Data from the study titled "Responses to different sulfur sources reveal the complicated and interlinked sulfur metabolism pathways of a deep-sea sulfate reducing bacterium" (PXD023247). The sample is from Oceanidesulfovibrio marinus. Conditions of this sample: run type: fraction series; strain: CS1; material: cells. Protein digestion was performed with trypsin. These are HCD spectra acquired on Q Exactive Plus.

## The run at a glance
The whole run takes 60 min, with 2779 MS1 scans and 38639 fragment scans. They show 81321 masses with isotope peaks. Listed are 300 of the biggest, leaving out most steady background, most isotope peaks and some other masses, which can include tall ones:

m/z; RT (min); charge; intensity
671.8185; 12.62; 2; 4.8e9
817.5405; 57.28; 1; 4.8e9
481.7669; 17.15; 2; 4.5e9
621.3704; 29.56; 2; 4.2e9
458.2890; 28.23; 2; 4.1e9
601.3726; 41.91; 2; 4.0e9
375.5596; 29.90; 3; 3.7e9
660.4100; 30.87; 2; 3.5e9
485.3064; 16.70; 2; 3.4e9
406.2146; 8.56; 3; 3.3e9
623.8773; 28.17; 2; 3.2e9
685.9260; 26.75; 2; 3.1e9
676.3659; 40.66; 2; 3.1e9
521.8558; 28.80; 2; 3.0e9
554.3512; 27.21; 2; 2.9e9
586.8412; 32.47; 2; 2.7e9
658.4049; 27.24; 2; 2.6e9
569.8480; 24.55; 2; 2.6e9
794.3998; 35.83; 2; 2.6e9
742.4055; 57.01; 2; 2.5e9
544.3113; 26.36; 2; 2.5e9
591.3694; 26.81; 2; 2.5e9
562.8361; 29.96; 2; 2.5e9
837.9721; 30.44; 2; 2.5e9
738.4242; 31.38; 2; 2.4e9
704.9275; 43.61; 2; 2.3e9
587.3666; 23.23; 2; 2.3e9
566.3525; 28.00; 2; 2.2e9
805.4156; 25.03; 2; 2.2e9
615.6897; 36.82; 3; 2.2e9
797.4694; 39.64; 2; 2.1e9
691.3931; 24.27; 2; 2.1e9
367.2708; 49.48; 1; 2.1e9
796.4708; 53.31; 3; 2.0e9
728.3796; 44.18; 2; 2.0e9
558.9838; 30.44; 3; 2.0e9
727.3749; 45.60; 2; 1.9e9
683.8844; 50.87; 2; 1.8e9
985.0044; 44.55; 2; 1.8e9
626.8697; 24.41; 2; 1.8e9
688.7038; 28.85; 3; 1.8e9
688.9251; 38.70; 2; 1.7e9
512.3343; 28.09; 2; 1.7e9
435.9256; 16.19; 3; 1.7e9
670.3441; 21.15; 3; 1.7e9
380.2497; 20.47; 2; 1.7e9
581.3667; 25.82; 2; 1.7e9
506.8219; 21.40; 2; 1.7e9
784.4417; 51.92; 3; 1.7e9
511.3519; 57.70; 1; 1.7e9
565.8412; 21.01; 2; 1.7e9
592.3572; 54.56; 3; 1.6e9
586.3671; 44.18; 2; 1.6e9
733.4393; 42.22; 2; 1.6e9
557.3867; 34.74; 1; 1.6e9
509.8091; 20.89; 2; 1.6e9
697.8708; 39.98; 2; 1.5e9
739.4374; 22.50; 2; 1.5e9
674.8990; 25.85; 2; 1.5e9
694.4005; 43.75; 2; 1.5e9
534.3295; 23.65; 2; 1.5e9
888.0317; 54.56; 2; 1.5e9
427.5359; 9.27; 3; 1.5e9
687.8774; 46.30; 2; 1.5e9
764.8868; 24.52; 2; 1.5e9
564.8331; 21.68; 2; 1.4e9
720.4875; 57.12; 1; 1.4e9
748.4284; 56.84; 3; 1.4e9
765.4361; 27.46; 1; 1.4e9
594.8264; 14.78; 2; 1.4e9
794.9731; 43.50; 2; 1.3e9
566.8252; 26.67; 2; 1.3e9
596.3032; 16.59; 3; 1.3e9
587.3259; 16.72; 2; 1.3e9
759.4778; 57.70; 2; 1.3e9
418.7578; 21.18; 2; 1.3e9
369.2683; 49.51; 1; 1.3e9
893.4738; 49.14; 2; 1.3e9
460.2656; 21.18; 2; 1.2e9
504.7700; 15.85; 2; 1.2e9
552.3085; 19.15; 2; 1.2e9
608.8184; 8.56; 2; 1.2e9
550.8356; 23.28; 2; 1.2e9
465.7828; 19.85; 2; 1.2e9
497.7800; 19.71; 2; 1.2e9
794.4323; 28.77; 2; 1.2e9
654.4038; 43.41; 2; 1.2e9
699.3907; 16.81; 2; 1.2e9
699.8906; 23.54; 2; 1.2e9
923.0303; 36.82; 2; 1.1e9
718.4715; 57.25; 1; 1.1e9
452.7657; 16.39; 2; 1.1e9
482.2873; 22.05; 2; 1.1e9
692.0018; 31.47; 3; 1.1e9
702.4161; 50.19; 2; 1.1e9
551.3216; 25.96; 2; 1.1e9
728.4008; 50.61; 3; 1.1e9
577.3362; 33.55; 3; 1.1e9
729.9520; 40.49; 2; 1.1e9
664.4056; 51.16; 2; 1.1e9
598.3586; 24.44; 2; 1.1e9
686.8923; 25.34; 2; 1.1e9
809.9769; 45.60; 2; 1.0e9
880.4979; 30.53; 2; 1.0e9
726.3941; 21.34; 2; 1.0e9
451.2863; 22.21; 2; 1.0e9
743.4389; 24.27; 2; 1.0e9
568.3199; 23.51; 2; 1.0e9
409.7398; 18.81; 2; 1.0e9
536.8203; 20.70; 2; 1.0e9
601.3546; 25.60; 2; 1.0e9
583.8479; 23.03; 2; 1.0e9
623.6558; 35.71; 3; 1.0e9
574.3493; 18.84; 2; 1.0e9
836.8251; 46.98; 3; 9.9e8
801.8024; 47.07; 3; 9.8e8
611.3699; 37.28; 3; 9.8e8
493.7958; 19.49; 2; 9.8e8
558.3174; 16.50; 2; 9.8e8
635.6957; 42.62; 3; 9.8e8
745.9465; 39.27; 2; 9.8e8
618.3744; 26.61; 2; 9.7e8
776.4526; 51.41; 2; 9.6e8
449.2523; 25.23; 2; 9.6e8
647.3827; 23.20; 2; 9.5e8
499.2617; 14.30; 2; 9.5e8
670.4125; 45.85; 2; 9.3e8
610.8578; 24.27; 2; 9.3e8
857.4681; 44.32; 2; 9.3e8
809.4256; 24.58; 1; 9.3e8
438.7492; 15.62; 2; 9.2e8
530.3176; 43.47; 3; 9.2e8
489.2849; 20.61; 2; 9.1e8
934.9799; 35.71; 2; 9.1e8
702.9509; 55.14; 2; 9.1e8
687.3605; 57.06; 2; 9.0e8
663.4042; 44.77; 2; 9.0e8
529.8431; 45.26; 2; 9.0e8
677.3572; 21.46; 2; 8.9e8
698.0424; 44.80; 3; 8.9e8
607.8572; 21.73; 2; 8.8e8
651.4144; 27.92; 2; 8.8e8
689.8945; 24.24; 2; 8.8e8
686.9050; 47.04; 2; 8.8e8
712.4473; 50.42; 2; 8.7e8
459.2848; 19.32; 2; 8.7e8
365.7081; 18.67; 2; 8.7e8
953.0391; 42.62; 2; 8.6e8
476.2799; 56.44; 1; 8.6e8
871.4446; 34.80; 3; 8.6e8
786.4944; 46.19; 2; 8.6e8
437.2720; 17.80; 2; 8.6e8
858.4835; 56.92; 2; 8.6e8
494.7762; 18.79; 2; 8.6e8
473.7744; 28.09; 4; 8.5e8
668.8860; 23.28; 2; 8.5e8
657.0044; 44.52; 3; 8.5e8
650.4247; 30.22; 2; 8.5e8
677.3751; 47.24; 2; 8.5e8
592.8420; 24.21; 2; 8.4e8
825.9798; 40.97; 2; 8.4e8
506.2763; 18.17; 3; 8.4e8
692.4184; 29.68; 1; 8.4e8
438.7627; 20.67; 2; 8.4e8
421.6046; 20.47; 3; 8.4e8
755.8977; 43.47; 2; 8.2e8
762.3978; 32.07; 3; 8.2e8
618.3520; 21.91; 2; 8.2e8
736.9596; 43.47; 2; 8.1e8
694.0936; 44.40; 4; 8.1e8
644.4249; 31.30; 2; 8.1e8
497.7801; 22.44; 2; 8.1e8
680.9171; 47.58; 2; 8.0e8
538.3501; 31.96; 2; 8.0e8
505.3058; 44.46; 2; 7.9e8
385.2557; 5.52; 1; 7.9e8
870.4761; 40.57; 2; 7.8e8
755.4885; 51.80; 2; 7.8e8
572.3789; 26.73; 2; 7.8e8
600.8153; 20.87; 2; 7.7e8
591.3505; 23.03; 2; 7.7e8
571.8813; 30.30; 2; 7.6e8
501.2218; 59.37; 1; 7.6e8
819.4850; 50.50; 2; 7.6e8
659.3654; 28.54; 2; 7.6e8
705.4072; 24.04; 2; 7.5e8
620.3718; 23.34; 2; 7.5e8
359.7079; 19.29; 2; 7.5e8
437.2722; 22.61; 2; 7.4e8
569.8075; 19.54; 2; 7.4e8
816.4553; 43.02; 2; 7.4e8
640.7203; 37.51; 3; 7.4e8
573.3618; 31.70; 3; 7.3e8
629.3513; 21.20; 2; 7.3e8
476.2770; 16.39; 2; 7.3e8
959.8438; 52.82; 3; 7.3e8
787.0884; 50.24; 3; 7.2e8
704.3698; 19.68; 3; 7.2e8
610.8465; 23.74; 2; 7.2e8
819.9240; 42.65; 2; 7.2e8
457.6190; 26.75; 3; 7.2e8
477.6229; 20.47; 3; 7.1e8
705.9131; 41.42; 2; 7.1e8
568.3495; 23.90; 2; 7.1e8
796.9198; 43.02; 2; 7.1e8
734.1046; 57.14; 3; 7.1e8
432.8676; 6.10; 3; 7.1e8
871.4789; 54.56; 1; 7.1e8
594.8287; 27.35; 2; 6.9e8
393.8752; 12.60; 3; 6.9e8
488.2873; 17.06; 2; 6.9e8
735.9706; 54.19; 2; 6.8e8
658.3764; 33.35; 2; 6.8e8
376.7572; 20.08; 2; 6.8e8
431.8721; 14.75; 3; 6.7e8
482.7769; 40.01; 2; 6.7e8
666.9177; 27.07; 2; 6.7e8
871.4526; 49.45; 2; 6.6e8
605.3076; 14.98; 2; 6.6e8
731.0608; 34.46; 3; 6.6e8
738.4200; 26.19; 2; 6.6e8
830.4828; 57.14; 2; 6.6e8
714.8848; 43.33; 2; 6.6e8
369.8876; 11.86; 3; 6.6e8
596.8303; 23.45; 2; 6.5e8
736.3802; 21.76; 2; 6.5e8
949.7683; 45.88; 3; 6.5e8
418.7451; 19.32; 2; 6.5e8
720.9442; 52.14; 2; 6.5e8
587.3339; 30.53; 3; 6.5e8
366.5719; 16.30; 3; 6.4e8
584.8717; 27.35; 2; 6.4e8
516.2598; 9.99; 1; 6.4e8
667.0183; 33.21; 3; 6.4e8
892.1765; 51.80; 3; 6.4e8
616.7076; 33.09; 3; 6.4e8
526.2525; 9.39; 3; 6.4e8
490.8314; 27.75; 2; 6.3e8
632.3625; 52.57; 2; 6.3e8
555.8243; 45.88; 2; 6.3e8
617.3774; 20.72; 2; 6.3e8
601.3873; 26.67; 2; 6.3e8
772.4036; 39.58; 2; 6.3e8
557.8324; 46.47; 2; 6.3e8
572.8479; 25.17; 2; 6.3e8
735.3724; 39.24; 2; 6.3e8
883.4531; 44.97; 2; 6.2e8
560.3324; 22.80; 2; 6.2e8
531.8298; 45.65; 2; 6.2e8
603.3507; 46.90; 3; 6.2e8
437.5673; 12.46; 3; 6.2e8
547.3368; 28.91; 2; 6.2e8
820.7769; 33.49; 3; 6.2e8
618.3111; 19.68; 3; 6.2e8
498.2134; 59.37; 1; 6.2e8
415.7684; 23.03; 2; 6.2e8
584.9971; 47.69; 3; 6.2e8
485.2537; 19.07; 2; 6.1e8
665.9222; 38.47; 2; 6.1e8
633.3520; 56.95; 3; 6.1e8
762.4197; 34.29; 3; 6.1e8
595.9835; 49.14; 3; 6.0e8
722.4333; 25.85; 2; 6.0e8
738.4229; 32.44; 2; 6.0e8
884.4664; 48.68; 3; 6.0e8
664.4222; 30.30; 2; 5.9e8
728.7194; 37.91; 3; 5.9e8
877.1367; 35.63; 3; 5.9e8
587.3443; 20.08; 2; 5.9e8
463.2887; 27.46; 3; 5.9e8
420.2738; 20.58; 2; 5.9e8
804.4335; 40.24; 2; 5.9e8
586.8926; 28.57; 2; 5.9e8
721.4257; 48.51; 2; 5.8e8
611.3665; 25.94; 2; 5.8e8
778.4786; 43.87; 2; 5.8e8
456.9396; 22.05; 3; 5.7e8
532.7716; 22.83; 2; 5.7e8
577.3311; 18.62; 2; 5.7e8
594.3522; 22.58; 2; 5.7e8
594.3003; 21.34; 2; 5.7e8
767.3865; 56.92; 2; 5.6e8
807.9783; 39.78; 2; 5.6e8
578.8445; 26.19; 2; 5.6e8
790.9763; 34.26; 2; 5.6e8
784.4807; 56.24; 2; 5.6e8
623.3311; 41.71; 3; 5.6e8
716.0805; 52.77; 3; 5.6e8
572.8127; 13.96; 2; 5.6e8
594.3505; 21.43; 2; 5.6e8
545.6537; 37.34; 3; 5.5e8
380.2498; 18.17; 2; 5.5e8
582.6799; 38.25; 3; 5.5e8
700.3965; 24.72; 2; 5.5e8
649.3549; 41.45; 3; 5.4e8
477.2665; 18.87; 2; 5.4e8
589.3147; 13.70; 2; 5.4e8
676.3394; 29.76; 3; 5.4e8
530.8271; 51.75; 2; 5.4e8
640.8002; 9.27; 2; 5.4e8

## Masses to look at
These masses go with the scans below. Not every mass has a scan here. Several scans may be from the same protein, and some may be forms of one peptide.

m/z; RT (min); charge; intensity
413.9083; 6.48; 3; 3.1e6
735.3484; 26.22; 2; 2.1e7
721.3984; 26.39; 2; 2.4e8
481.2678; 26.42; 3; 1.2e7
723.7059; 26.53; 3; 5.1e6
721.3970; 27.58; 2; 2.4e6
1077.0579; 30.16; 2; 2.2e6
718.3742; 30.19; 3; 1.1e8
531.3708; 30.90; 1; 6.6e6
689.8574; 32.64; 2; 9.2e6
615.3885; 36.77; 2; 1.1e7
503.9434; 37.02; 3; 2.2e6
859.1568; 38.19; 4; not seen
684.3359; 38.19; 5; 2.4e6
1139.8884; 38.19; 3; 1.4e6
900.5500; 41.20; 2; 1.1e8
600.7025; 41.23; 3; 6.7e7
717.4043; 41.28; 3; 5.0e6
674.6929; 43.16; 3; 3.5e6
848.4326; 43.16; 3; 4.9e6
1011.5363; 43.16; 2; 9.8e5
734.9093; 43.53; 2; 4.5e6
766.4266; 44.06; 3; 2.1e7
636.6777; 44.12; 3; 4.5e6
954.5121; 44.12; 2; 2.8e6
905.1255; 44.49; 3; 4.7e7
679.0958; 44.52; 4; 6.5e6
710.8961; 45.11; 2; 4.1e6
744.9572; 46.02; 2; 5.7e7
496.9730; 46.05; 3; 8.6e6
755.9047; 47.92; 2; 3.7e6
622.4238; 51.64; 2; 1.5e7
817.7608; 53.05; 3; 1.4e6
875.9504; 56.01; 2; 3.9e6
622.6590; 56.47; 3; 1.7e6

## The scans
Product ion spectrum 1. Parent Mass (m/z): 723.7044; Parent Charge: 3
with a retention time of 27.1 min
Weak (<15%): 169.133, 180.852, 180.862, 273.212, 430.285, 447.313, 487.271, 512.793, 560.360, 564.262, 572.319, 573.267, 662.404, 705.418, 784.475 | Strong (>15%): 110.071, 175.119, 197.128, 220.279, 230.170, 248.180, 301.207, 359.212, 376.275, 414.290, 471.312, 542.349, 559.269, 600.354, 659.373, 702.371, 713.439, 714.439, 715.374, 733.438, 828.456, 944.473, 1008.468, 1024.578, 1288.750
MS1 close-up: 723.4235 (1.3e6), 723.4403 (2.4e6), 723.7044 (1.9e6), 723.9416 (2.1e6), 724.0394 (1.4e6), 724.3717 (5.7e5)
Likeliest peptide: (+229.16)-EVM(+15.99)AC(+57.02)ATHPVLSGPAVER
Confidence in the match: fairly confident
Source protein: Ribose-phosphate pyrophosphokinase (prs, A0A6P1ZM53)
Explained peaks: 175.119 (y1) | 715.374 (y7) | 828.456 (y8) | 1024.578 (y10) | 512.793 (y10 2+) | 359.212 (b1) | 1008.468 (b7) | 573.267 (b8 2+) | 572.319 (y11-H2O 2+) | 944.473 (b7-CH4SO) | 564.262 (b8-H2O 2+) | 430.285 (a2) | 702.371 (precursor-CH4SO 3+) | 110.071 (immonium H) | 230.170 (whole tag)

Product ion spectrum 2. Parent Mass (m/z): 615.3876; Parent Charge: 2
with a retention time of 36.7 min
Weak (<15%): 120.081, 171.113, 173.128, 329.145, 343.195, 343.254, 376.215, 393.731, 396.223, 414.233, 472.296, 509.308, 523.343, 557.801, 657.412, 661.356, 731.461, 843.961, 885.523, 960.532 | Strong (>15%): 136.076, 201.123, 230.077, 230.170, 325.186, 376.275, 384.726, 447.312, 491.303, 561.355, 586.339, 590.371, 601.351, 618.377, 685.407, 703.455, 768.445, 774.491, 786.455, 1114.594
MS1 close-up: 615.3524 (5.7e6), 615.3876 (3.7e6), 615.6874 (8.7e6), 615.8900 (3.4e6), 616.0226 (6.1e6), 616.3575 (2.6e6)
Likeliest peptide: LGATLAIVDK(+229.16)
Confidence in the match: confident
Source protein: Ribose-phosphate pyrophosphokinase (prs, A0A6P1ZM53)
Explained peaks: 376.275 (y1) | 491.303 (y2) | 590.371 (y3) | 703.455 (y4) | 774.491 (y5) | 171.113 (b2) | 343.195 (b4) | 325.186 (b4-H2O) | 509.308 (b6-H2O) | 230.170 (whole tag)

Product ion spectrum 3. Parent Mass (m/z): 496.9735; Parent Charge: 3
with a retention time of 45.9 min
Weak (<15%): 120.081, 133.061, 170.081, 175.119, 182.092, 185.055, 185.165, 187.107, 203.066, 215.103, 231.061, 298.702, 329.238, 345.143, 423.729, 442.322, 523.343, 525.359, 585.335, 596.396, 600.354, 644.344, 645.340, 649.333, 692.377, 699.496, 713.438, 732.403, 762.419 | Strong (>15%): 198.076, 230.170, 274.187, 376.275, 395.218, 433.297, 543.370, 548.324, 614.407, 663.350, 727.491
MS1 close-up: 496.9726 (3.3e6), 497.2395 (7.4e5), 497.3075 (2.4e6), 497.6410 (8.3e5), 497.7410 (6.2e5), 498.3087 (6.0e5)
Likeliest peptide: (+229.16)-VLTALVN(+0.98)DGK(+229.16)
Confidence in the match: confident
Source protein: Dissimilatory sulfite reductase-asociated protein DsvD (DQK91_03405, A0A6P1ZJF5)
Explained peaks: 376.275 (y1) | 433.297 (y2) | 548.324 (y3) | 663.350 (y4) | 762.419 (y5) | 329.238 (b1) | 442.322 (b2) | 543.370 (b3) | 614.407 (b4) | 727.491 (b5) | 645.340 (y4-H2O) | 525.359 (b3-H2O) | 596.396 (b4-H2O) | 699.496 (a5) | 187.107 (int VN(+0.98)-CO) | 203.066 (int N(+0.98)D-CO) | 215.103 (int VN(+0.98)) | 231.061 (int N(+0.98)D) | 230.170 (whole tag)

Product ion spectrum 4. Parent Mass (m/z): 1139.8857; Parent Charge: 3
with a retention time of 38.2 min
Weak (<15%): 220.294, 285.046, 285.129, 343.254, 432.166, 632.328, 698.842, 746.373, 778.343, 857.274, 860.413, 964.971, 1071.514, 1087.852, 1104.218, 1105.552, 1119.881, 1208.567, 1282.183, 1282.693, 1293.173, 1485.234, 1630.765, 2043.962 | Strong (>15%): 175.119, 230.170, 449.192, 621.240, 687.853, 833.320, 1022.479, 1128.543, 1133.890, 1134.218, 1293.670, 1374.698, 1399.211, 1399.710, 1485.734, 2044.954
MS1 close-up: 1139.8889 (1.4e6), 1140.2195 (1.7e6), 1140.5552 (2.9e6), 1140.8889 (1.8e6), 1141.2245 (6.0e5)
Likeliest peptide: no peptide assigned

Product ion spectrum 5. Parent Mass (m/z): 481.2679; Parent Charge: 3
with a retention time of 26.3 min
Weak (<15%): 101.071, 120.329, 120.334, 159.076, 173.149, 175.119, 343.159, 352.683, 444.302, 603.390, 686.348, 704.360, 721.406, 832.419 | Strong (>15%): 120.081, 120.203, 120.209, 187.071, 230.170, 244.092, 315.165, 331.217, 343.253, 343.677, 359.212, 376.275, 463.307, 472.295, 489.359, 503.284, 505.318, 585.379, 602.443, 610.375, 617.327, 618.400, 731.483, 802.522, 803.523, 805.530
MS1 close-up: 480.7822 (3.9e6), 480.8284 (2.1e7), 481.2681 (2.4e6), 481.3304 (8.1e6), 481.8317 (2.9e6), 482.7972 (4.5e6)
Likeliest peptide: (+229.16)-LC(+57.02)NSQFSK(+229.16)
Confidence in the match: confident
Source protein: Ribose-phosphate pyrophosphokinase (prs, A0A6P1ZM53)
Explained peaks: 376.275 (y1) | 463.307 (y2) | 610.375 (y3) | 343.253 (b1) | 503.284 (b2) | 617.327 (b3) | 704.360 (b4) | 832.419 (b5) | 721.406 (y4-NH3) | 686.348 (b4-H2O) | 101.071 (immonium Q) | 120.081 (immonium F) | 230.170 (whole tag)

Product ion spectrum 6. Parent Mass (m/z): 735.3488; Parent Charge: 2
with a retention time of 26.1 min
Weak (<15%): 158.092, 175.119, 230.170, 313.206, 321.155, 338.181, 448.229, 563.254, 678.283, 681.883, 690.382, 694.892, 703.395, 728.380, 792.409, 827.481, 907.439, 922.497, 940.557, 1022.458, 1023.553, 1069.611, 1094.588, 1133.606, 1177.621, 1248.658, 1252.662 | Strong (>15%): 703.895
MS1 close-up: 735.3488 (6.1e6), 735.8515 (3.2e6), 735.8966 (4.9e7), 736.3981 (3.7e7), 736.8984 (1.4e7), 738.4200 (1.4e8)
Likeliest peptide: (+229.16)-GYINDDDWSR
Confidence in the match: fairly confident
Source protein: Replicative DNA helicase (dnaB, A0A6M4XFF4)
Explained peaks: 175.119 (y1) | 448.229 (y3) | 563.254 (y4) | 678.283 (y5) | 792.409 (b5) | 907.439 (b6) | 1022.458 (b7) | 158.092 (y1-NH3) | 230.170 (whole tag)

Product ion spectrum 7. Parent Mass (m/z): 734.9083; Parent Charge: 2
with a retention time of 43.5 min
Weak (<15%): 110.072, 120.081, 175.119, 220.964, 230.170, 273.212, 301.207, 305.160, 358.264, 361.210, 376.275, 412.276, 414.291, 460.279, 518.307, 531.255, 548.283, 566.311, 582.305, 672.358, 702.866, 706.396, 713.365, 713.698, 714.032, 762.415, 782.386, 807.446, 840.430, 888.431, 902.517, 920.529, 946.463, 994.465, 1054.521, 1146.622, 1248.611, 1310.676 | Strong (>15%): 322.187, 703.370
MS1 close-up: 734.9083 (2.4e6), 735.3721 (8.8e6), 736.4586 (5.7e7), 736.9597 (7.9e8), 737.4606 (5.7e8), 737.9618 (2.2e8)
Likeliest peptide: (+229.16)-ALYETIPEFR via the M+1 peak
Confidence in the match: confident
Source protein: Radical SAM protein (DQK91_21060, A0A6P1ZAW1)
Explained peaks: 175.119 (y1) | 322.187 (y2) | 548.283 (y4) | 762.415 (y6) | 1054.521 (y8) | 301.207 (b1) | 414.291 (b2) | 706.396 (b4) | 807.446 (b5) | 920.529 (b6) | 1146.622 (b8) | 305.160 (y2-NH3) | 531.255 (y4-NH3) | 902.517 (b6-H2O) | 273.212 (a1) | 120.081 (immonium F) | 230.170 (whole tag)

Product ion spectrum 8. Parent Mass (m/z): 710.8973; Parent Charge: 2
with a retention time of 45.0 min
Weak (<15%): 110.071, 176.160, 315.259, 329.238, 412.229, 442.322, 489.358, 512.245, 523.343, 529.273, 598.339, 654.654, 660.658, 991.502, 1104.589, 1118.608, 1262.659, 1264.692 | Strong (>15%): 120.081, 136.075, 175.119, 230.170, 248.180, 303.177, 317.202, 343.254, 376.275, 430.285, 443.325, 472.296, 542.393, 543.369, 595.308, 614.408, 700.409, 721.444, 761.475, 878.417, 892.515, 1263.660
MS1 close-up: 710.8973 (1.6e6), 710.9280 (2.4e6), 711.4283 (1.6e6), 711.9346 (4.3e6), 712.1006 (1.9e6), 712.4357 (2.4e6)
Likeliest peptide: (+229.16)-SLIAFMPEQR
Confidence in the match: confident
Source protein: IclR family transcriptional regulator (E8L03_11440, A0ABX6NFV8)
Explained peaks: 175.119 (y1) | 303.177 (y2) | 529.273 (y4) | 878.417 (y7) | 991.502 (y8) | 1104.589 (y9) | 317.202 (b1) | 430.285 (b2) | 543.369 (b3) | 614.408 (b4) | 761.475 (b5) | 892.515 (b6) | 1118.608 (b8) | 512.245 (y4-NH3) | 120.081 (immonium F) | 230.170 (whole tag)

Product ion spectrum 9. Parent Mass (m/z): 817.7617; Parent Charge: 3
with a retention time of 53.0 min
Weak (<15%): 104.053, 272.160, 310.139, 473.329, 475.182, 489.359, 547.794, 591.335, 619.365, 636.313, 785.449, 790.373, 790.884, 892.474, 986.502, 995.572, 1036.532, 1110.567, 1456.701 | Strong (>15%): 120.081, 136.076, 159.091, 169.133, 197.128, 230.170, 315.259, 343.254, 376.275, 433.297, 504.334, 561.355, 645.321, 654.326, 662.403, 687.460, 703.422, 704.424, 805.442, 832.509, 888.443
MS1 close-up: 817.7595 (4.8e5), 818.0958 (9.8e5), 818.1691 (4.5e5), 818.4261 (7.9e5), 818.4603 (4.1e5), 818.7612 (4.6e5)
Likeliest peptide: (+229.16)-LEFWSSGSTTMYGLTGAGK(+229.16)
Confidence in the match: confident
Source protein: Dissimilatory sulfite reductase-asociated protein DsvD (DQK91_03405, A0A6P1ZJF5)
Explained peaks: 376.275 (y1) | 433.297 (y2) | 504.334 (y3) | 561.355 (y4) | 662.403 (y5) | 832.509 (y7) | 995.572 (y8) | 343.254 (b1) | 619.365 (b3) | 805.442 (b4) | 892.474 (b5) | 1036.532 (b7) | 1456.701 (b11) | 315.259 (a1) | 272.160 (int GLT) | 104.053 (immonium M) | 120.081 (immonium F) | 136.076 (immonium Y) | 159.091 (immonium W) | 230.170 (whole tag)

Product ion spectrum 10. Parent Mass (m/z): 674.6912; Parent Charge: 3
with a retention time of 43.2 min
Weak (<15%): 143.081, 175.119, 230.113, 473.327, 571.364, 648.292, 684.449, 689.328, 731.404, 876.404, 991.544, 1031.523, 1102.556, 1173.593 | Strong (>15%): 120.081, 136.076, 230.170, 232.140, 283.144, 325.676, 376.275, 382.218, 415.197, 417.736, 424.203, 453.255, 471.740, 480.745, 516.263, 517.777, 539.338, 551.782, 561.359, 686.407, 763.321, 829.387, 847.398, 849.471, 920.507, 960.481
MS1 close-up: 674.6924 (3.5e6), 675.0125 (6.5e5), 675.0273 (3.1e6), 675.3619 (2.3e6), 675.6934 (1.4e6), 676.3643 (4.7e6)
Likeliest peptide: (+229.16)-NTEDGTLAAAYFYK(+229.16)
Confidence in the match: confident
Source protein: Adenylate kinase (adk, A0A6P1ZIH6)
Explained peaks: 376.275 (y1) | 539.338 (y2) | 686.407 (y3) | 849.471 (y4) | 920.507 (y5) | 991.544 (y6) | 689.328 (b4) | 847.398 (b6) | 960.481 (b7) | 1031.523 (b8) | 1102.556 (b9) | 1173.593 (b10) | 829.387 (b6-H2O) | 143.081 (int AA) | 120.081 (immonium F) | 136.076 (immonium Y) | 230.170 (whole tag)

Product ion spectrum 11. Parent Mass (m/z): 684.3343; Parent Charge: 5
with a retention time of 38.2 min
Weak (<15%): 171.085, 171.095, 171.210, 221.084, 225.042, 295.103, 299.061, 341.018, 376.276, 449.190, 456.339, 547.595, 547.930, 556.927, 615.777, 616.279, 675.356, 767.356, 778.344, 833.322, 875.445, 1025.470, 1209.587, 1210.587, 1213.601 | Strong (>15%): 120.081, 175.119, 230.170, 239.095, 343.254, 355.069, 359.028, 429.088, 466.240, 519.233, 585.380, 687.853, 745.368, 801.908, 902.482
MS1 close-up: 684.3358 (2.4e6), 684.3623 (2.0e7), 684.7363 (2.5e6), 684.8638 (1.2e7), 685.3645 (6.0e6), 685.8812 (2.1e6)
Likeliest peptide: (+229.16)-LC(+57.02)ENNPNHPNNIFIDAIK(+229.16)PDGDNC(+57.02)R and a sodium ion in place of a proton (+21.982 Da), position not fixed by the fragments
Confidence in the match: tentative
Source protein: Adenylate kinase (adk, A0A6P1ZIH6), if the peptide is right
Explained peaks: 175.119 (y1) | 449.190 (y3) | 833.322 (y7) | 687.853 (y10 2+) | 745.368 (y11 2+) | 801.908 (y12 2+) | 875.445 (y13 2+) | 343.254 (b1) | 615.777 (b8 2+) | 778.344 (b11 2+) | 120.081 (immonium F) | 230.170 (whole tag) | 616.279 (b8 2+ isotope)

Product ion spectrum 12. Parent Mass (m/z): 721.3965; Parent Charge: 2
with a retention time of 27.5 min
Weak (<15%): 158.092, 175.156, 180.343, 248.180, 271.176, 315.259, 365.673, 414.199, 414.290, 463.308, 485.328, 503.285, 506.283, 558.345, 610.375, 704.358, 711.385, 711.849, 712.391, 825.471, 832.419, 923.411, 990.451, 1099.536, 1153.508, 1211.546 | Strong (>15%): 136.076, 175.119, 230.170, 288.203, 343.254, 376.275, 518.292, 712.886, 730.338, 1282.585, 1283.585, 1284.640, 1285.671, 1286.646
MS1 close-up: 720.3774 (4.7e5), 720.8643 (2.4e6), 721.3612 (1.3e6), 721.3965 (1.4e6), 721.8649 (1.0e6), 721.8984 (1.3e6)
The same neutral mass as scan 5, in a different charge state. The peaks in common include scan 5's b1, b2, b4, b5, y1, y2 and y3.
Likeliest peptide: (+229.16)-LC(+57.02)NSQFSK(+229.16)
Confidence in the match: confident
Source protein: Ribose-phosphate pyrophosphokinase (prs, A0A6P1ZM53)
Explained peaks: 376.275 (y1) | 463.308 (y2) | 610.375 (y3) | 825.471 (y5) | 1099.536 (y7) | 343.254 (b1) | 503.285 (b2) | 704.358 (b4) | 832.419 (b5) | 315.259 (a1) | 712.391 (precursor-H2O 2+) | 712.886 (precursor-NH3 2+) | 230.170 (whole tag)

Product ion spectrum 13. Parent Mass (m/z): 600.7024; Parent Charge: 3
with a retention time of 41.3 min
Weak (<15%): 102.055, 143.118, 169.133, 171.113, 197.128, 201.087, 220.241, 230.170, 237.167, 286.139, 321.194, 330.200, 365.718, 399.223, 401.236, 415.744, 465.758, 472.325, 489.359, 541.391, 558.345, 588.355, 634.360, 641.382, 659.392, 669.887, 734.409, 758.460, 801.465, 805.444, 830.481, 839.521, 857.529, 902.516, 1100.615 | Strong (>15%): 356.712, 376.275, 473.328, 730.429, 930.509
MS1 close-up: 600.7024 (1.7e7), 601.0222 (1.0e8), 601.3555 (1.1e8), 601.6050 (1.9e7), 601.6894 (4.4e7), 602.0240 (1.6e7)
Likeliest peptide: (+229.16)-VIVTNTIPVEEK(+229.16)
Confidence in the match: fairly confident
Source protein: Ribose-phosphate pyrophosphokinase (prs, A0A6P1ZM53)
Explained peaks: 376.275 (y1) | 634.360 (y3) | 830.481 (y5) | 415.744 (y5 2+) | 541.391 (b3) | 857.529 (b6) | 839.521 (b6-H2O) | 102.055 (immonium E) | 230.170 (whole tag)
Looks chimeric with: (+229.16)-LSQTAAEIGLDPK(+229.16), 3+, precursor 601.02. Ions: 473.328 (y2) | 558.345 (b3) | 588.355 (y3) | 659.392 (b4) | 730.429 (b5) | 758.460 (y5) | 801.465 (b6) | 930.509 (b7) | 1100.615 (b9)

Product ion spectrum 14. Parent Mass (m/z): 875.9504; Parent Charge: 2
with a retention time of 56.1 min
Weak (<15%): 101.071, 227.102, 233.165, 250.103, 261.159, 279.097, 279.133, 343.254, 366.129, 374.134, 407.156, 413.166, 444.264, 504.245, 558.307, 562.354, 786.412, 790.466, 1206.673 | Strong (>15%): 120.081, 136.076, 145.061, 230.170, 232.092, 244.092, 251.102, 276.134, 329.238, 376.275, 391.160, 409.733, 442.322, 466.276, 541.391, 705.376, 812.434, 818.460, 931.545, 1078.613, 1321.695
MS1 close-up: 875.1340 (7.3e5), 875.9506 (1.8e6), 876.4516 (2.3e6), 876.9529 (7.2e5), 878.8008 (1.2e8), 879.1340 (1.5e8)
Likeliest peptide: no confident match

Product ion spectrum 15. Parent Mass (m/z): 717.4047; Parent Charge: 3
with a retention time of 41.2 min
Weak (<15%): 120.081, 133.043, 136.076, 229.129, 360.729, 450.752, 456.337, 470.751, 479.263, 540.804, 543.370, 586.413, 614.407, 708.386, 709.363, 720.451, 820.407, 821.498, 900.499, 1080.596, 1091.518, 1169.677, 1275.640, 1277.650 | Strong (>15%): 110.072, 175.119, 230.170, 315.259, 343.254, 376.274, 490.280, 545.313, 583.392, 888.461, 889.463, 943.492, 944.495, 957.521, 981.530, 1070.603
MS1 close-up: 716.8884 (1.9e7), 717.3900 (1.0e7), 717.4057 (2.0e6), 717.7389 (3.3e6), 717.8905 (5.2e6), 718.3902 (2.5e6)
Likeliest peptide: (+229.16)-LLSAGNDGLVC(+57.02)THPLVVR
Confidence in the match: confident
Source protein: DUF362 domain-containing protein (E8L03_14505, A0ABX6NHE7)
Explained peaks: 175.119 (y1) | 583.392 (y5) | 720.451 (y6) | 360.729 (y6 2+) | 821.498 (y7) | 981.530 (y8) | 1080.596 (y9) | 540.804 (y9 2+) | 343.254 (b1) | 456.337 (b2) | 543.370 (b3) | 614.407 (b4) | 900.499 (b7) | 957.521 (b8) | 1070.603 (b9) | 1169.677 (b10) | 315.259 (a1) | 586.413 (a4) | 110.072 (immonium H) | 133.043 (immonium C(cam)) | 230.170 (whole tag)

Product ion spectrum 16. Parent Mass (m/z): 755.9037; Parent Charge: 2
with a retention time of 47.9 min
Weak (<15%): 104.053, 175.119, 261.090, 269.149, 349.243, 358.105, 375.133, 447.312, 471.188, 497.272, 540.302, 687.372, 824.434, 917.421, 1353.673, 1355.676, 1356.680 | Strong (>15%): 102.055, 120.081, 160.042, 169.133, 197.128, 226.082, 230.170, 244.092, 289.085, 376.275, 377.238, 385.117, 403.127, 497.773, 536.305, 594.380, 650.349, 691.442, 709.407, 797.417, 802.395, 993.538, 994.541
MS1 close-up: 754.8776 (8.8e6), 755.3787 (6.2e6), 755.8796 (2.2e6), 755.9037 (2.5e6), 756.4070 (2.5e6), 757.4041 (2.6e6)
Likeliest peptide: (+229.16)-FYFN(+0.98)DFAK(+229.16)
Confidence in the match: confident
Source protein: Dissimilatory sulfite reductase-asociated protein DsvD (DQK91_03405, A0A6P1ZJF5)
Explained peaks: 376.275 (y1) | 447.312 (y2) | 594.380 (y3) | 709.407 (y4) | 824.434 (y5) | 377.238 (b1) | 540.302 (b2) | 687.372 (b3) | 802.395 (b4) | 917.421 (b5) | 349.243 (a1) | 120.081 (immonium F) | 230.170 (whole tag)

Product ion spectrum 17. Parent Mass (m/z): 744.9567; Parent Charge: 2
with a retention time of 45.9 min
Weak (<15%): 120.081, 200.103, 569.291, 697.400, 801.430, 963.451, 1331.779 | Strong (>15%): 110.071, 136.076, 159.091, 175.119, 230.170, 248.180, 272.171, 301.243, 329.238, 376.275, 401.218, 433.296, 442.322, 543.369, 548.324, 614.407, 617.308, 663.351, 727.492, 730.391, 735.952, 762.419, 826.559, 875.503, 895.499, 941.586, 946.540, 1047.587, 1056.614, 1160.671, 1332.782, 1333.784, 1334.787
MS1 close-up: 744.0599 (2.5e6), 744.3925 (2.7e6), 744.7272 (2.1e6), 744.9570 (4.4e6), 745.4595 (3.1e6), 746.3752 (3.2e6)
The same neutral mass as scan 3, in a different charge state and at about the same time. The peaks in common include scan 3's b3, b4, b5, y1, y2, y3, y4 and y5.
Likeliest peptide: (+229.16)-VLTALVN(+0.98)DGK(+229.16)
Confidence in the match: confident
Source protein: Dissimilatory sulfite reductase-asociated protein DsvD (DQK91_03405, A0A6P1ZJF5)
Explained peaks: 376.275 (y1) | 433.296 (y2) | 548.324 (y3) | 663.351 (y4) | 762.419 (y5) | 875.503 (y6) | 946.540 (y7) | 1047.587 (y8) | 1160.671 (y9) | 329.238 (b1) | 442.322 (b2) | 543.369 (b3) | 614.407 (b4) | 727.492 (b5) | 826.559 (b6) | 941.586 (b7) | 1056.614 (b8) | 301.243 (a1) | 735.952 (precursor-H2O 2+) | 230.170 (whole tag)

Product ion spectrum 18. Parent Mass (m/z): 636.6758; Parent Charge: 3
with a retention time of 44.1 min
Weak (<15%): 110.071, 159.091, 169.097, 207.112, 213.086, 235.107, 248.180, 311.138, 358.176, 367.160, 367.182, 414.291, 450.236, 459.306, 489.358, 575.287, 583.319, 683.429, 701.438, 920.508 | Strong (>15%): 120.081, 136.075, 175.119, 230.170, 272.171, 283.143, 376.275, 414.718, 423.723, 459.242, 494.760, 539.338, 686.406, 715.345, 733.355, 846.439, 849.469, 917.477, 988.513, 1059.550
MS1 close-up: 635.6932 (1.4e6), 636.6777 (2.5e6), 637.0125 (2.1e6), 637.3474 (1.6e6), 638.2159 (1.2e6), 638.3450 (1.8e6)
Compared with scan 10, this peptide measures about 114.05 Da lighter. Shared peaks include scan 10's y1, y2, y3, y4 and y5. Shifted by that mass: scan 10's b4 to 575.287 (b3 here), b6 to 733.355 (b5 here), b7 to 846.439 (b6 here), b8 to 917.477 (b7 here), b9 to 988.513 (b8 here).
Likeliest peptide: (+229.16)-TEDGTLAAAYFYK(+229.16)
Confidence in the match: confident
Source protein: Adenylate kinase (adk, A0A6P1ZIH6)
Explained peaks: 376.275 (y1) | 539.338 (y2) | 686.406 (y3) | 849.469 (y4) | 920.508 (y5) | 575.287 (b3) | 733.355 (b5) | 846.439 (b6) | 917.477 (b7) | 988.513 (b8) | 1059.550 (b9) | 715.345 (b5-H2O) | 207.112 (int AY-CO) | 235.107 (int AY) | 283.143 (int YF-CO) | 311.138 (int YF) | 120.081 (immonium F) | 136.075 (immonium Y) | 230.170 (whole tag)

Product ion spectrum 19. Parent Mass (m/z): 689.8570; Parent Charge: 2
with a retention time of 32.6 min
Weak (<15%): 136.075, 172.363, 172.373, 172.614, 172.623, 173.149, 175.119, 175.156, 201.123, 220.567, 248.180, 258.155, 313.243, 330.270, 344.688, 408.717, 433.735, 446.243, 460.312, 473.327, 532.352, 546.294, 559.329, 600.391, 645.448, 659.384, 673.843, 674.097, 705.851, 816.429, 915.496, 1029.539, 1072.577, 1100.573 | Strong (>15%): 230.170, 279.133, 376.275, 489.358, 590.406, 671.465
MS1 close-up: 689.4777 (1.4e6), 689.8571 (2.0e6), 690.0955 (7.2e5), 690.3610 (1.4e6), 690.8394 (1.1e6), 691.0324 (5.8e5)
Likeliest peptide: (+229.16)-SELEQVGGAPY
Confidence in the match: confident
Source protein: Replicative DNA helicase (dnaB, A0A6M4XFF4)
Explained peaks: 279.133 (y2) | 446.243 (b2) | 559.329 (b3) | 816.429 (b5) | 915.496 (b6) | 1029.539 (b8) | 1100.573 (b9) | 1072.577 (a9) | 136.075 (immonium Y) | 230.170 (whole tag)

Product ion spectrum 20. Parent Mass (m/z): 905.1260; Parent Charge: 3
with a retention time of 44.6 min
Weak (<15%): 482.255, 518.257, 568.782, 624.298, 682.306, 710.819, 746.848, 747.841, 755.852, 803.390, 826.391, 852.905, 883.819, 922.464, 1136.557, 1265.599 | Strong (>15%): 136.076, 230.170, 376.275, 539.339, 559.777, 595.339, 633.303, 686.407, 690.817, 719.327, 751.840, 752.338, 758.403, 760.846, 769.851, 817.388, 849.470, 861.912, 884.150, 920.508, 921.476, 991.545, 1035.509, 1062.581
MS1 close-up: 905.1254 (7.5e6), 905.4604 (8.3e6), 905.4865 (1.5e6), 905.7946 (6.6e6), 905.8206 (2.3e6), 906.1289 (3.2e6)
Relative to scan 10, this peptide measures about 691.30 Da heavier. The peaks in common include scan 10's y1, y2, y3, y4, y5 and y6.
Likeliest peptide: (+229.16)-HDIYYNTEDGTLAAAYFYK(+229.16)
Confidence in the match: confident
Source protein: Adenylate kinase (adk, A0A6P1ZIH6)
Explained peaks: 376.275 (y1) | 539.339 (y2) | 686.407 (y3) | 849.470 (y4) | 920.508 (y5) | 991.545 (y6) | 1062.581 (y7) | 482.255 (b2) | 595.339 (b3) | 758.403 (b4) | 1035.509 (b6) | 518.257 (b6 2+) | 1136.557 (b7) | 568.782 (b7 2+) | 1265.599 (b8) | 633.303 (b8 2+) | 690.817 (b9 2+) | 719.327 (b10 2+) | 769.851 (b11 2+) | 826.391 (b12 2+) | 861.912 (b13 2+) | 559.777 (b7-H2O 2+) | 624.298 (b8-H2O 2+) | 682.306 (b9-NH3 2+) | 710.819 (b10-NH3 2+) | 760.846 (b11-H2O 2+) | 817.388 (b12-H2O 2+) | 852.905 (b13-H2O 2+) | 136.076 (immonium Y) | 230.170 (whole tag)

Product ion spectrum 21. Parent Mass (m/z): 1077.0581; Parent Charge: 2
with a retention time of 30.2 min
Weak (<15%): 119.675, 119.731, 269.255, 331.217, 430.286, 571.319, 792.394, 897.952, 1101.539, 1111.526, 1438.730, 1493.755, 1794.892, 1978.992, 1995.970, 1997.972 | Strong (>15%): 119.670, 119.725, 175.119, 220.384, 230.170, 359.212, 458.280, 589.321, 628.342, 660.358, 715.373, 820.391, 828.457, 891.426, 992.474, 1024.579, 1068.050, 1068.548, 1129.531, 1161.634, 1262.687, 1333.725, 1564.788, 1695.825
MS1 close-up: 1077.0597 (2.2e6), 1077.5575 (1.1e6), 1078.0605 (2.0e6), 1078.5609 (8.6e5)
Relative to scan 1, the neutral mass is about 15.99 Da lighter. The peaks in common include that scan's b1, y1, y7, y8 and y10. Moved by the same mass: that scan's b7 to 992.474.
Likeliest peptide: (+229.16)-EVMAC(+57.02)ATHPVLSGPAVER
Confidence in the match: confident
Source protein: Ribose-phosphate pyrophosphokinase (prs, A0A6P1ZM53)
Explained peaks: 175.119 (y1) | 571.319 (y5) | 628.342 (y6) | 715.373 (y7) | 828.457 (y8) | 1024.579 (y10) | 1161.634 (y11) | 1262.687 (y12) | 1333.725 (y13) | 1493.755 (y14) | 1564.788 (y15) | 1695.825 (y16) | 1794.892 (y17) | 897.952 (y17 2+) | 359.212 (b1) | 458.280 (b2) | 589.321 (b3) | 660.358 (b4) | 820.391 (b5) | 891.426 (b6) | 992.474 (b7) | 1129.531 (b8) | 1438.730 (b11) | 1978.992 (b17) | 1111.526 (b8-H2O) | 331.217 (a1) | 430.286 (a2) | 792.394 (a5) | 1101.539 (a8) | 1068.050 (precursor-H2O 2+) | 1068.548 (precursor-NH3 2+) | 230.170 (whole tag)

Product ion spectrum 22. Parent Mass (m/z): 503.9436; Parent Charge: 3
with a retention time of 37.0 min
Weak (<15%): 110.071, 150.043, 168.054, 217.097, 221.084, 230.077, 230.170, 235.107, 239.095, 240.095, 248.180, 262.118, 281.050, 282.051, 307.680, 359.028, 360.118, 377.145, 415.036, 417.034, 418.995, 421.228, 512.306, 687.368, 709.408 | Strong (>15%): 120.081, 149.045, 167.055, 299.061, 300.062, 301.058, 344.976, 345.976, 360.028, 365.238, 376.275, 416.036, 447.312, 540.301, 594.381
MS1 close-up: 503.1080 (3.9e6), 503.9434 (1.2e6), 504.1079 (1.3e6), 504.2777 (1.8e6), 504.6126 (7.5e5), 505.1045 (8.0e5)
Relative to scan 16, the neutral mass is about 0.98 Da lighter. Shared peaks include scan 16's b2, b3, y1, y2, y3 and y4.
Likeliest peptide: (+229.16)-FYFNDFAK(+229.16)
Confidence in the match: confident
Source protein: Dissimilatory sulfite reductase-asociated protein DsvD (DQK91_03405, A0A6P1ZJF5)
Explained peaks: 376.275 (y1) | 447.312 (y2) | 594.381 (y3) | 709.408 (y4) | 540.301 (b2) | 687.368 (b3) | 512.306 (a2) | 377.145 (int FND) | 120.081 (immonium F) | 230.170 (whole tag)

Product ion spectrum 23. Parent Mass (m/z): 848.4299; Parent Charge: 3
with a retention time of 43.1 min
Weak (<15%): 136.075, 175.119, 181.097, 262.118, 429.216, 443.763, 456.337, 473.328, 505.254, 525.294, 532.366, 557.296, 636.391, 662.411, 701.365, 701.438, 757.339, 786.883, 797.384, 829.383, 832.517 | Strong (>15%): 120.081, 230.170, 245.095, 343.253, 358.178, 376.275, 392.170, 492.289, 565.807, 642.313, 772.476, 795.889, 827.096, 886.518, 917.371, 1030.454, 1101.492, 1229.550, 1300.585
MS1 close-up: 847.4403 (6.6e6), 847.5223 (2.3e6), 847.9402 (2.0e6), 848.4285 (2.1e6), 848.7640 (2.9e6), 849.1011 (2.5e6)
Likeliest peptide: (+229.16)-IITGSANPM(+15.99)LAQAIC(+57.02)DHLGC(+57.02)R
Confidence in the match: confident
Source protein: Ribose-phosphate pyrophosphokinase (prs, A0A6P1ZM53)
Explained peaks: 175.119 (y1) | 392.170 (y3) | 505.254 (y4) | 642.313 (y5) | 757.339 (y6) | 917.371 (y7) | 1030.454 (y8) | 1101.492 (y9) | 1229.550 (y10) | 1300.585 (y11) | 829.383 (y14 2+) | 343.253 (b1) | 456.337 (b2) | 701.438 (b5) | 772.476 (b6) | 886.518 (b7) | 797.384 (y14-CH4SO 2+) | 827.096 (precursor-CH4SO 3+) | 245.095 (int PM(+15.99)) | 358.178 (int PM(+15.99)L) | 429.216 (int PM(+15.99)LA) | 230.170 (whole tag)

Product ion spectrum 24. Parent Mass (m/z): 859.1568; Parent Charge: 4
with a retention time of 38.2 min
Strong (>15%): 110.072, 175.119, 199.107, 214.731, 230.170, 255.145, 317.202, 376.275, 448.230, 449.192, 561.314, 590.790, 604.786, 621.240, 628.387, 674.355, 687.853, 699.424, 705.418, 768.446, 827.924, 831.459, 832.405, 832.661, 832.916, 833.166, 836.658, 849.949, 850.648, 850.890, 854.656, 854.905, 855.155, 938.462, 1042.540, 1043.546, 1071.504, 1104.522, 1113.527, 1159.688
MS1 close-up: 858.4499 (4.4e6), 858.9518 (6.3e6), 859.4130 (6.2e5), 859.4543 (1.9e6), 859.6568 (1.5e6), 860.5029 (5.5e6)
Likeliest peptide: (+229.16)-LC(+57.02)ENNPNHPNNIFIDAIK(+229.16)PDGDNC(+57.02)R, carrying a calcium ion in place of two protons (+37.947 Da) at an undetermined site
Confidence in the match: tentative
Source protein: Adenylate kinase (adk, A0A6P1ZIH6), if the peptide is right
Explained peaks: 175.119 (y1) | 449.192 (y3) | 621.240 (y5) | 687.853 (y10 2+) | 1113.527 (y17 2+) | 1071.504 (b7) | 604.786 (b8 2+) | 938.462 (b20 3+) | 1104.522 (y17-H2O 2+) | 854.656 (precursor-H2O 4+) | 854.905 (precursor-NH3 4+) | 110.072 (immonium H) | 230.170 (whole tag) | 855.155 (precursor-NH3 4+ isotope)

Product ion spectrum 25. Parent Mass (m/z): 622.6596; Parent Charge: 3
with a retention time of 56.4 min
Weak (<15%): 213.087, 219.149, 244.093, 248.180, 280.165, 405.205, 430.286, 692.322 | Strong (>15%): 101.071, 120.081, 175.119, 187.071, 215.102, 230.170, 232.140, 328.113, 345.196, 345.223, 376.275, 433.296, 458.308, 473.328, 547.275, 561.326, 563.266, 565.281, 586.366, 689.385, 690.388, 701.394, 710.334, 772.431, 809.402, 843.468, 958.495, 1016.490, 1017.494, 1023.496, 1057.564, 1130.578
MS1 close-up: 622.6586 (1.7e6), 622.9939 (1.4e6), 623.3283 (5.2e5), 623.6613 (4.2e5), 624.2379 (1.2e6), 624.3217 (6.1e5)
Likeliest peptide: unidentified

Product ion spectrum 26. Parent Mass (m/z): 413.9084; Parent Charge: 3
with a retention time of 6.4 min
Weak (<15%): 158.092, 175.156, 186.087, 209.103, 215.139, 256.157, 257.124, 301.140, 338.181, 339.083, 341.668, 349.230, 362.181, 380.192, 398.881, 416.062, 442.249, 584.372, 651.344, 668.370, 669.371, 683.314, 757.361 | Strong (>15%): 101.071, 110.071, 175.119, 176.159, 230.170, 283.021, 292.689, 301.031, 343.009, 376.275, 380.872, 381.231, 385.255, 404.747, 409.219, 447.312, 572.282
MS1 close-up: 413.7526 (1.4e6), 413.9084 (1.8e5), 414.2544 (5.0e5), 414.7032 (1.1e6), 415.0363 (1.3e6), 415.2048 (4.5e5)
Likeliest peptide: unassigned

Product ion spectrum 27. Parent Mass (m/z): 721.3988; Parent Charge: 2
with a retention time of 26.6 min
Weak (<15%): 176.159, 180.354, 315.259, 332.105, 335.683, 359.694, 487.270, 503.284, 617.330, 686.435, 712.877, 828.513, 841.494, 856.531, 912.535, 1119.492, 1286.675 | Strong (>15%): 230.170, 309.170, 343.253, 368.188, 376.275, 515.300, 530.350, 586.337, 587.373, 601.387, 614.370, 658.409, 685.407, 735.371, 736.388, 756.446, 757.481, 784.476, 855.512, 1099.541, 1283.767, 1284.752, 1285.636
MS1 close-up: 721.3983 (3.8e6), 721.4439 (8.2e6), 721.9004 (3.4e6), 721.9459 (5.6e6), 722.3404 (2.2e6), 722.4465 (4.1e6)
Same neutral mass as scan 5, in a different charge state and at about the same time. Recurring here: scan 5's b1, b2, b3 and y1.
Likeliest peptide: (+229.16)-LC(+57.02)NSQFSK(+229.16)
Confidence in the match: confident
Source protein: Ribose-phosphate pyrophosphokinase (prs, A0A6P1ZM53)
Explained peaks: 376.275 (y1) | 1099.541 (y7) | 343.253 (b1) | 503.284 (b2) | 617.330 (b3) | 315.259 (a1) | 712.877 (precursor-NH3 2+) | 230.170 (whole tag)

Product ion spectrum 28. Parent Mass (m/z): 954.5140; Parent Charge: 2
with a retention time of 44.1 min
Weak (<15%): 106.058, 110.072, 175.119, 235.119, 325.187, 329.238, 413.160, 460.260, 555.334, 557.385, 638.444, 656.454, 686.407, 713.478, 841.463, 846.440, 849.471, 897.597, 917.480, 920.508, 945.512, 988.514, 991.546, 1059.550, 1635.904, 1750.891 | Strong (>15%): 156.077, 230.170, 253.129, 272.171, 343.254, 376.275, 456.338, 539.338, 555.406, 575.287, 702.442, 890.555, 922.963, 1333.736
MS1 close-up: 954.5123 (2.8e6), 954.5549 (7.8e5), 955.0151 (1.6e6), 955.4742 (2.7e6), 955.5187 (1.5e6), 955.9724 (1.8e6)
Same neutral mass as scan 18, in a different charge state and at about the same time. The peaks in common include scan 18's b7, b8, b9, y1, y2, y3, y4 and y5.
Likeliest peptide: (+229.16)-TEDGTLAAAYFYK(+229.16)
Confidence in the match: confident
Source protein: Adenylate kinase (adk, A0A6P1ZIH6)
Explained peaks: 376.275 (y1) | 539.338 (y2) | 686.407 (y3) | 849.471 (y4) | 920.508 (y5) | 991.546 (y6) | 1333.736 (y10) | 460.260 (b2) | 575.287 (b3) | 846.440 (b6) | 917.480 (b7) | 988.514 (b8) | 1059.550 (b9) | 945.512 (precursor-H2O 2+) | 230.170 (whole tag)

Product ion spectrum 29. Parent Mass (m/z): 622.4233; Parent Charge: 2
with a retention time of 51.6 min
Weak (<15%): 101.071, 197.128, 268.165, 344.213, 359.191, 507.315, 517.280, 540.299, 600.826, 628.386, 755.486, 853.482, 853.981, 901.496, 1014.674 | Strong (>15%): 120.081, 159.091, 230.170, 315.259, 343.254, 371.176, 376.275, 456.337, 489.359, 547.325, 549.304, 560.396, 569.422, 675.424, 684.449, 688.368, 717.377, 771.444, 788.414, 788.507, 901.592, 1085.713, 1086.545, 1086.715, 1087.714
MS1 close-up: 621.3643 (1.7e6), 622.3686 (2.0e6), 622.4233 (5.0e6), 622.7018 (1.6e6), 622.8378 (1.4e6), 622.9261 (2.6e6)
Likeliest peptide: (+229.16)-LILDALK(+229.16)
Confidence in the match: confident
Source protein: Ribose-phosphate pyrophosphokinase (prs, A0A6P1ZM53)
Explained peaks: 376.275 (y1) | 489.359 (y2) | 560.396 (y3) | 675.424 (y4) | 788.507 (y5) | 901.592 (y6) | 343.254 (b1) | 456.337 (b2) | 569.422 (b3) | 684.449 (b4) | 755.486 (b5) | 315.259 (a1) | 230.170 (whole tag)

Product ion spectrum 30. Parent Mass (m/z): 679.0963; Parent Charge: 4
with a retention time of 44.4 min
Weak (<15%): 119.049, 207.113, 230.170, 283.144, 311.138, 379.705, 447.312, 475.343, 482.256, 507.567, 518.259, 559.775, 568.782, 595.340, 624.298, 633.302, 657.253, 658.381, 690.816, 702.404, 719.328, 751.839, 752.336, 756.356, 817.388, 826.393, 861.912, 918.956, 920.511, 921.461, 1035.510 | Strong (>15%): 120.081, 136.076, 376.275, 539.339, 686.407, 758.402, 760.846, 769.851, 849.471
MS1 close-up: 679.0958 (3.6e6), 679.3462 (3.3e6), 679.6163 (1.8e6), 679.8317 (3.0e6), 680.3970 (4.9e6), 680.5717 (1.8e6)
Same neutral mass as scan 20, in a different charge state and at about the same time. The peaks in common include scan 20's b11 2+, b12 2+, b13 2+, y1, y2, y3, y4 and y5.
Likeliest peptide: (+229.16)-HDIYYNTEDGTLAAAYFYK(+229.16)
Confidence in the match: confident
Source protein: Adenylate kinase (adk, A0A6P1ZIH6)
Explained peaks: 376.275 (y1) | 539.339 (y2) | 686.407 (y3) | 849.471 (y4) | 920.511 (y5) | 482.256 (b2) | 595.340 (b3) | 758.402 (b4) | 379.705 (b4 2+) | 921.461 (b5) | 1035.510 (b6) | 518.259 (b6 2+) | 568.782 (b7 2+) | 633.302 (b8 2+) | 690.816 (b9 2+) | 719.328 (b10 2+) | 769.851 (b11 2+) | 826.393 (b12 2+) | 861.912 (b13 2+) | 559.775 (b7-H2O 2+) | 624.298 (b8-H2O 2+) | 760.846 (b11-H2O 2+) | 817.388 (b12-H2O 2+) | 283.144 (int YF-CO) | 311.138 (int YF) | 120.081 (immonium F) | 136.076 (immonium Y) | 230.170 (whole tag)

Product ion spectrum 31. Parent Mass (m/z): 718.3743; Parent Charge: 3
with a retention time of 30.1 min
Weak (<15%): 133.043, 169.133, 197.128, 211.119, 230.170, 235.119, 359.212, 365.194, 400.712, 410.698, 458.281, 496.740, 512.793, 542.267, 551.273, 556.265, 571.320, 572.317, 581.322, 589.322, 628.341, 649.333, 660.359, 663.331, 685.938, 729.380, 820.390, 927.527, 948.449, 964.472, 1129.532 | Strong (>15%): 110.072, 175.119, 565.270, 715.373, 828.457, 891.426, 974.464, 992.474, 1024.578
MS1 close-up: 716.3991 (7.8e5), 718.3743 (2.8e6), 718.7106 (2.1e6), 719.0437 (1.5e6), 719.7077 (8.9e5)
The same neutral mass as scan 21, at another charge and at about the same time. Recurring here: scan 21's b7, b8, y1, y5, y6, y7, y8 and y10.
Likeliest peptide: (+229.16)-EVMAC(+57.02)ATHPVLSGPAVER
Confidence in the match: confident
Source protein: Ribose-phosphate pyrophosphokinase (prs, A0A6P1ZM53)
Explained peaks: 175.119 (y1) | 571.320 (y5) | 628.341 (y6) | 715.373 (y7) | 828.457 (y8) | 927.527 (y9) | 1024.578 (y10) | 512.793 (y10 2+) | 581.322 (y11 2+) | 359.212 (b1) | 458.281 (b2) | 589.322 (b3) | 660.359 (b4) | 820.390 (b5) | 891.426 (b6) | 992.474 (b7) | 1129.532 (b8) | 565.270 (b8 2+) | 663.331 (b10 2+) | 572.317 (y11-H2O 2+) | 974.464 (b7-H2O) | 556.265 (b8-H2O 2+) | 964.472 (a7) | 169.133 (int PV-CO) | 197.128 (int PV) | 235.119 (int HP) | 110.072 (immonium H) | 133.043 (immonium C(cam)) | 230.170 (whole tag)

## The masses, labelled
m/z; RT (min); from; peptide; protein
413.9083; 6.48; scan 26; unknown; -
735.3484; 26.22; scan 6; (+229.16)-GYINDDDWSR; dnaB
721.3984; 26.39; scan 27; (+229.16)-LC(+57.02)NSQFSK(+229.16); prs
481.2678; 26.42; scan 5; (+229.16)-LC(+57.02)NSQFSK(+229.16); prs
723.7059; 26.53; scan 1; (+229.16)-EVM(+15.99)AC(+57.02)ATHPVLSGPAVER; prs
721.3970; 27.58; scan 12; (+229.16)-LC(+57.02)NSQFSK(+229.16); prs
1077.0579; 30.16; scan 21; (+229.16)-EVMAC(+57.02)ATHPVLSGPAVER; prs
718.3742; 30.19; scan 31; (+229.16)-EVMAC(+57.02)ATHPVLSGPAVER; prs
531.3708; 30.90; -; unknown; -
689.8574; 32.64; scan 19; (+229.16)-SELEQVGGAPY; dnaB
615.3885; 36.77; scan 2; LGATLAIVDK(+229.16); prs
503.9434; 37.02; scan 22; (+229.16)-FYFNDFAK(+229.16); Dissimilatory sulfite reductase-asociated protein DsvD (A0A6P1ZJF5)
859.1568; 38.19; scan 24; (+229.16)-LC(+57.02)ENNPNHPNNIFIDAIK(+229.16)PDGDNC(+57.02)R + a calcium ion in place of two protons (+37.947 Da) (site open) (only a guess); adk, if the peptide is right
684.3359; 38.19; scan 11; (+229.16)-LC(+57.02)ENNPNHPNNIFIDAIK(+229.16)PDGDNC(+57.02)R + a sodium ion in place of a proton (+21.982 Da) (site open) (only a guess); adk, if the peptide is right
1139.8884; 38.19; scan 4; unknown; -
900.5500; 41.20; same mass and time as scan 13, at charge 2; (+229.16)-VIVTNTIPVEEK(+229.16); prs
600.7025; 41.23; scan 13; (+229.16)-VIVTNTIPVEEK(+229.16); prs
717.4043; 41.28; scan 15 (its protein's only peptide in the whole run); (+229.16)-LLSAGNDGLVC(+57.02)THPLVVR; DUF362 domain-containing protein (A0ABX6NHE7) (rests on one peptide)
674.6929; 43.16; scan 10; (+229.16)-NTEDGTLAAAYFYK(+229.16); adk
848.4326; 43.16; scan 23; (+229.16)-IITGSANPM(+15.99)LAQAIC(+57.02)DHLGC(+57.02)R; prs
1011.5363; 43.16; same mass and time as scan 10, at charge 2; (+229.16)-NTEDGTLAAAYFYK(+229.16); adk
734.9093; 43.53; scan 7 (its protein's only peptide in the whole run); (+229.16)-ALYETIPEFR via the M+1 peak; Radical SAM protein (A0A6P1ZAW1) (rests on one peptide)
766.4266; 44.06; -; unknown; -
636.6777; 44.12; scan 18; (+229.16)-TEDGTLAAAYFYK(+229.16); adk
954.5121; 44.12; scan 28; (+229.16)-TEDGTLAAAYFYK(+229.16); adk
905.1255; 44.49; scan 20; (+229.16)-HDIYYNTEDGTLAAAYFYK(+229.16); adk
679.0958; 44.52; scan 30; (+229.16)-HDIYYNTEDGTLAAAYFYK(+229.16); adk
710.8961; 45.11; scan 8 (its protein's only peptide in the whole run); (+229.16)-SLIAFMPEQR; IclR family transcriptional regulator (A0ABX6NFV8) (rests on one peptide)
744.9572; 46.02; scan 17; (+229.16)-VLTALVN(+0.98)DGK(+229.16); Dissimilatory sulfite reductase-asociated protein DsvD (A0A6P1ZJF5)
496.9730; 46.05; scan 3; (+229.16)-VLTALVN(+0.98)DGK(+229.16); Dissimilatory sulfite reductase-asociated protein DsvD (A0A6P1ZJF5)
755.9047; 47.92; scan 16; (+229.16)-FYFN(+0.98)DFAK(+229.16); Dissimilatory sulfite reductase-asociated protein DsvD (A0A6P1ZJF5)
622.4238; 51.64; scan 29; (+229.16)-LILDALK(+229.16); prs
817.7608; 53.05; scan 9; (+229.16)-LEFWSSGSTTMYGLTGAGK(+229.16); Dissimilatory sulfite reductase-asociated protein DsvD (A0A6P1ZJF5)
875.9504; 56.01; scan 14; unknown; -
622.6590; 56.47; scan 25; unknown; -

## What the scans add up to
- Scans 1, 2, 5, 12, 13, 21, 23, 27, 29 and 31: 6 peptides of Ribose-phosphate pyrophosphokinase (prs, A0A6P1ZM53). These scans cover residues 7-27, 73-79, 183-192 and 241-278 of its 312 residues.
- Scans 3, 9, 16, 17 and 22: 3 peptides of Dissimilatory sulfite reductase-asociated protein DsvD (DQK91_03405, A0A6P1ZJF5). These scans cover residues 21-28 and 41-69 of its 73 residues.
- Scans 6 and 19: 2 peptides of Replicative DNA helicase (dnaB, A0A6M4XFF4). These scans cover residues 99-109 and 287-296 of its 477 residues.
- Scans 10, 18, 20, 28 and 30: 3 peptides of Adenylate kinase (adk, A0A6P1ZIH6). These scans cover residues 174-192 of its 223 residues. Scans 11 and 24 may belong here too.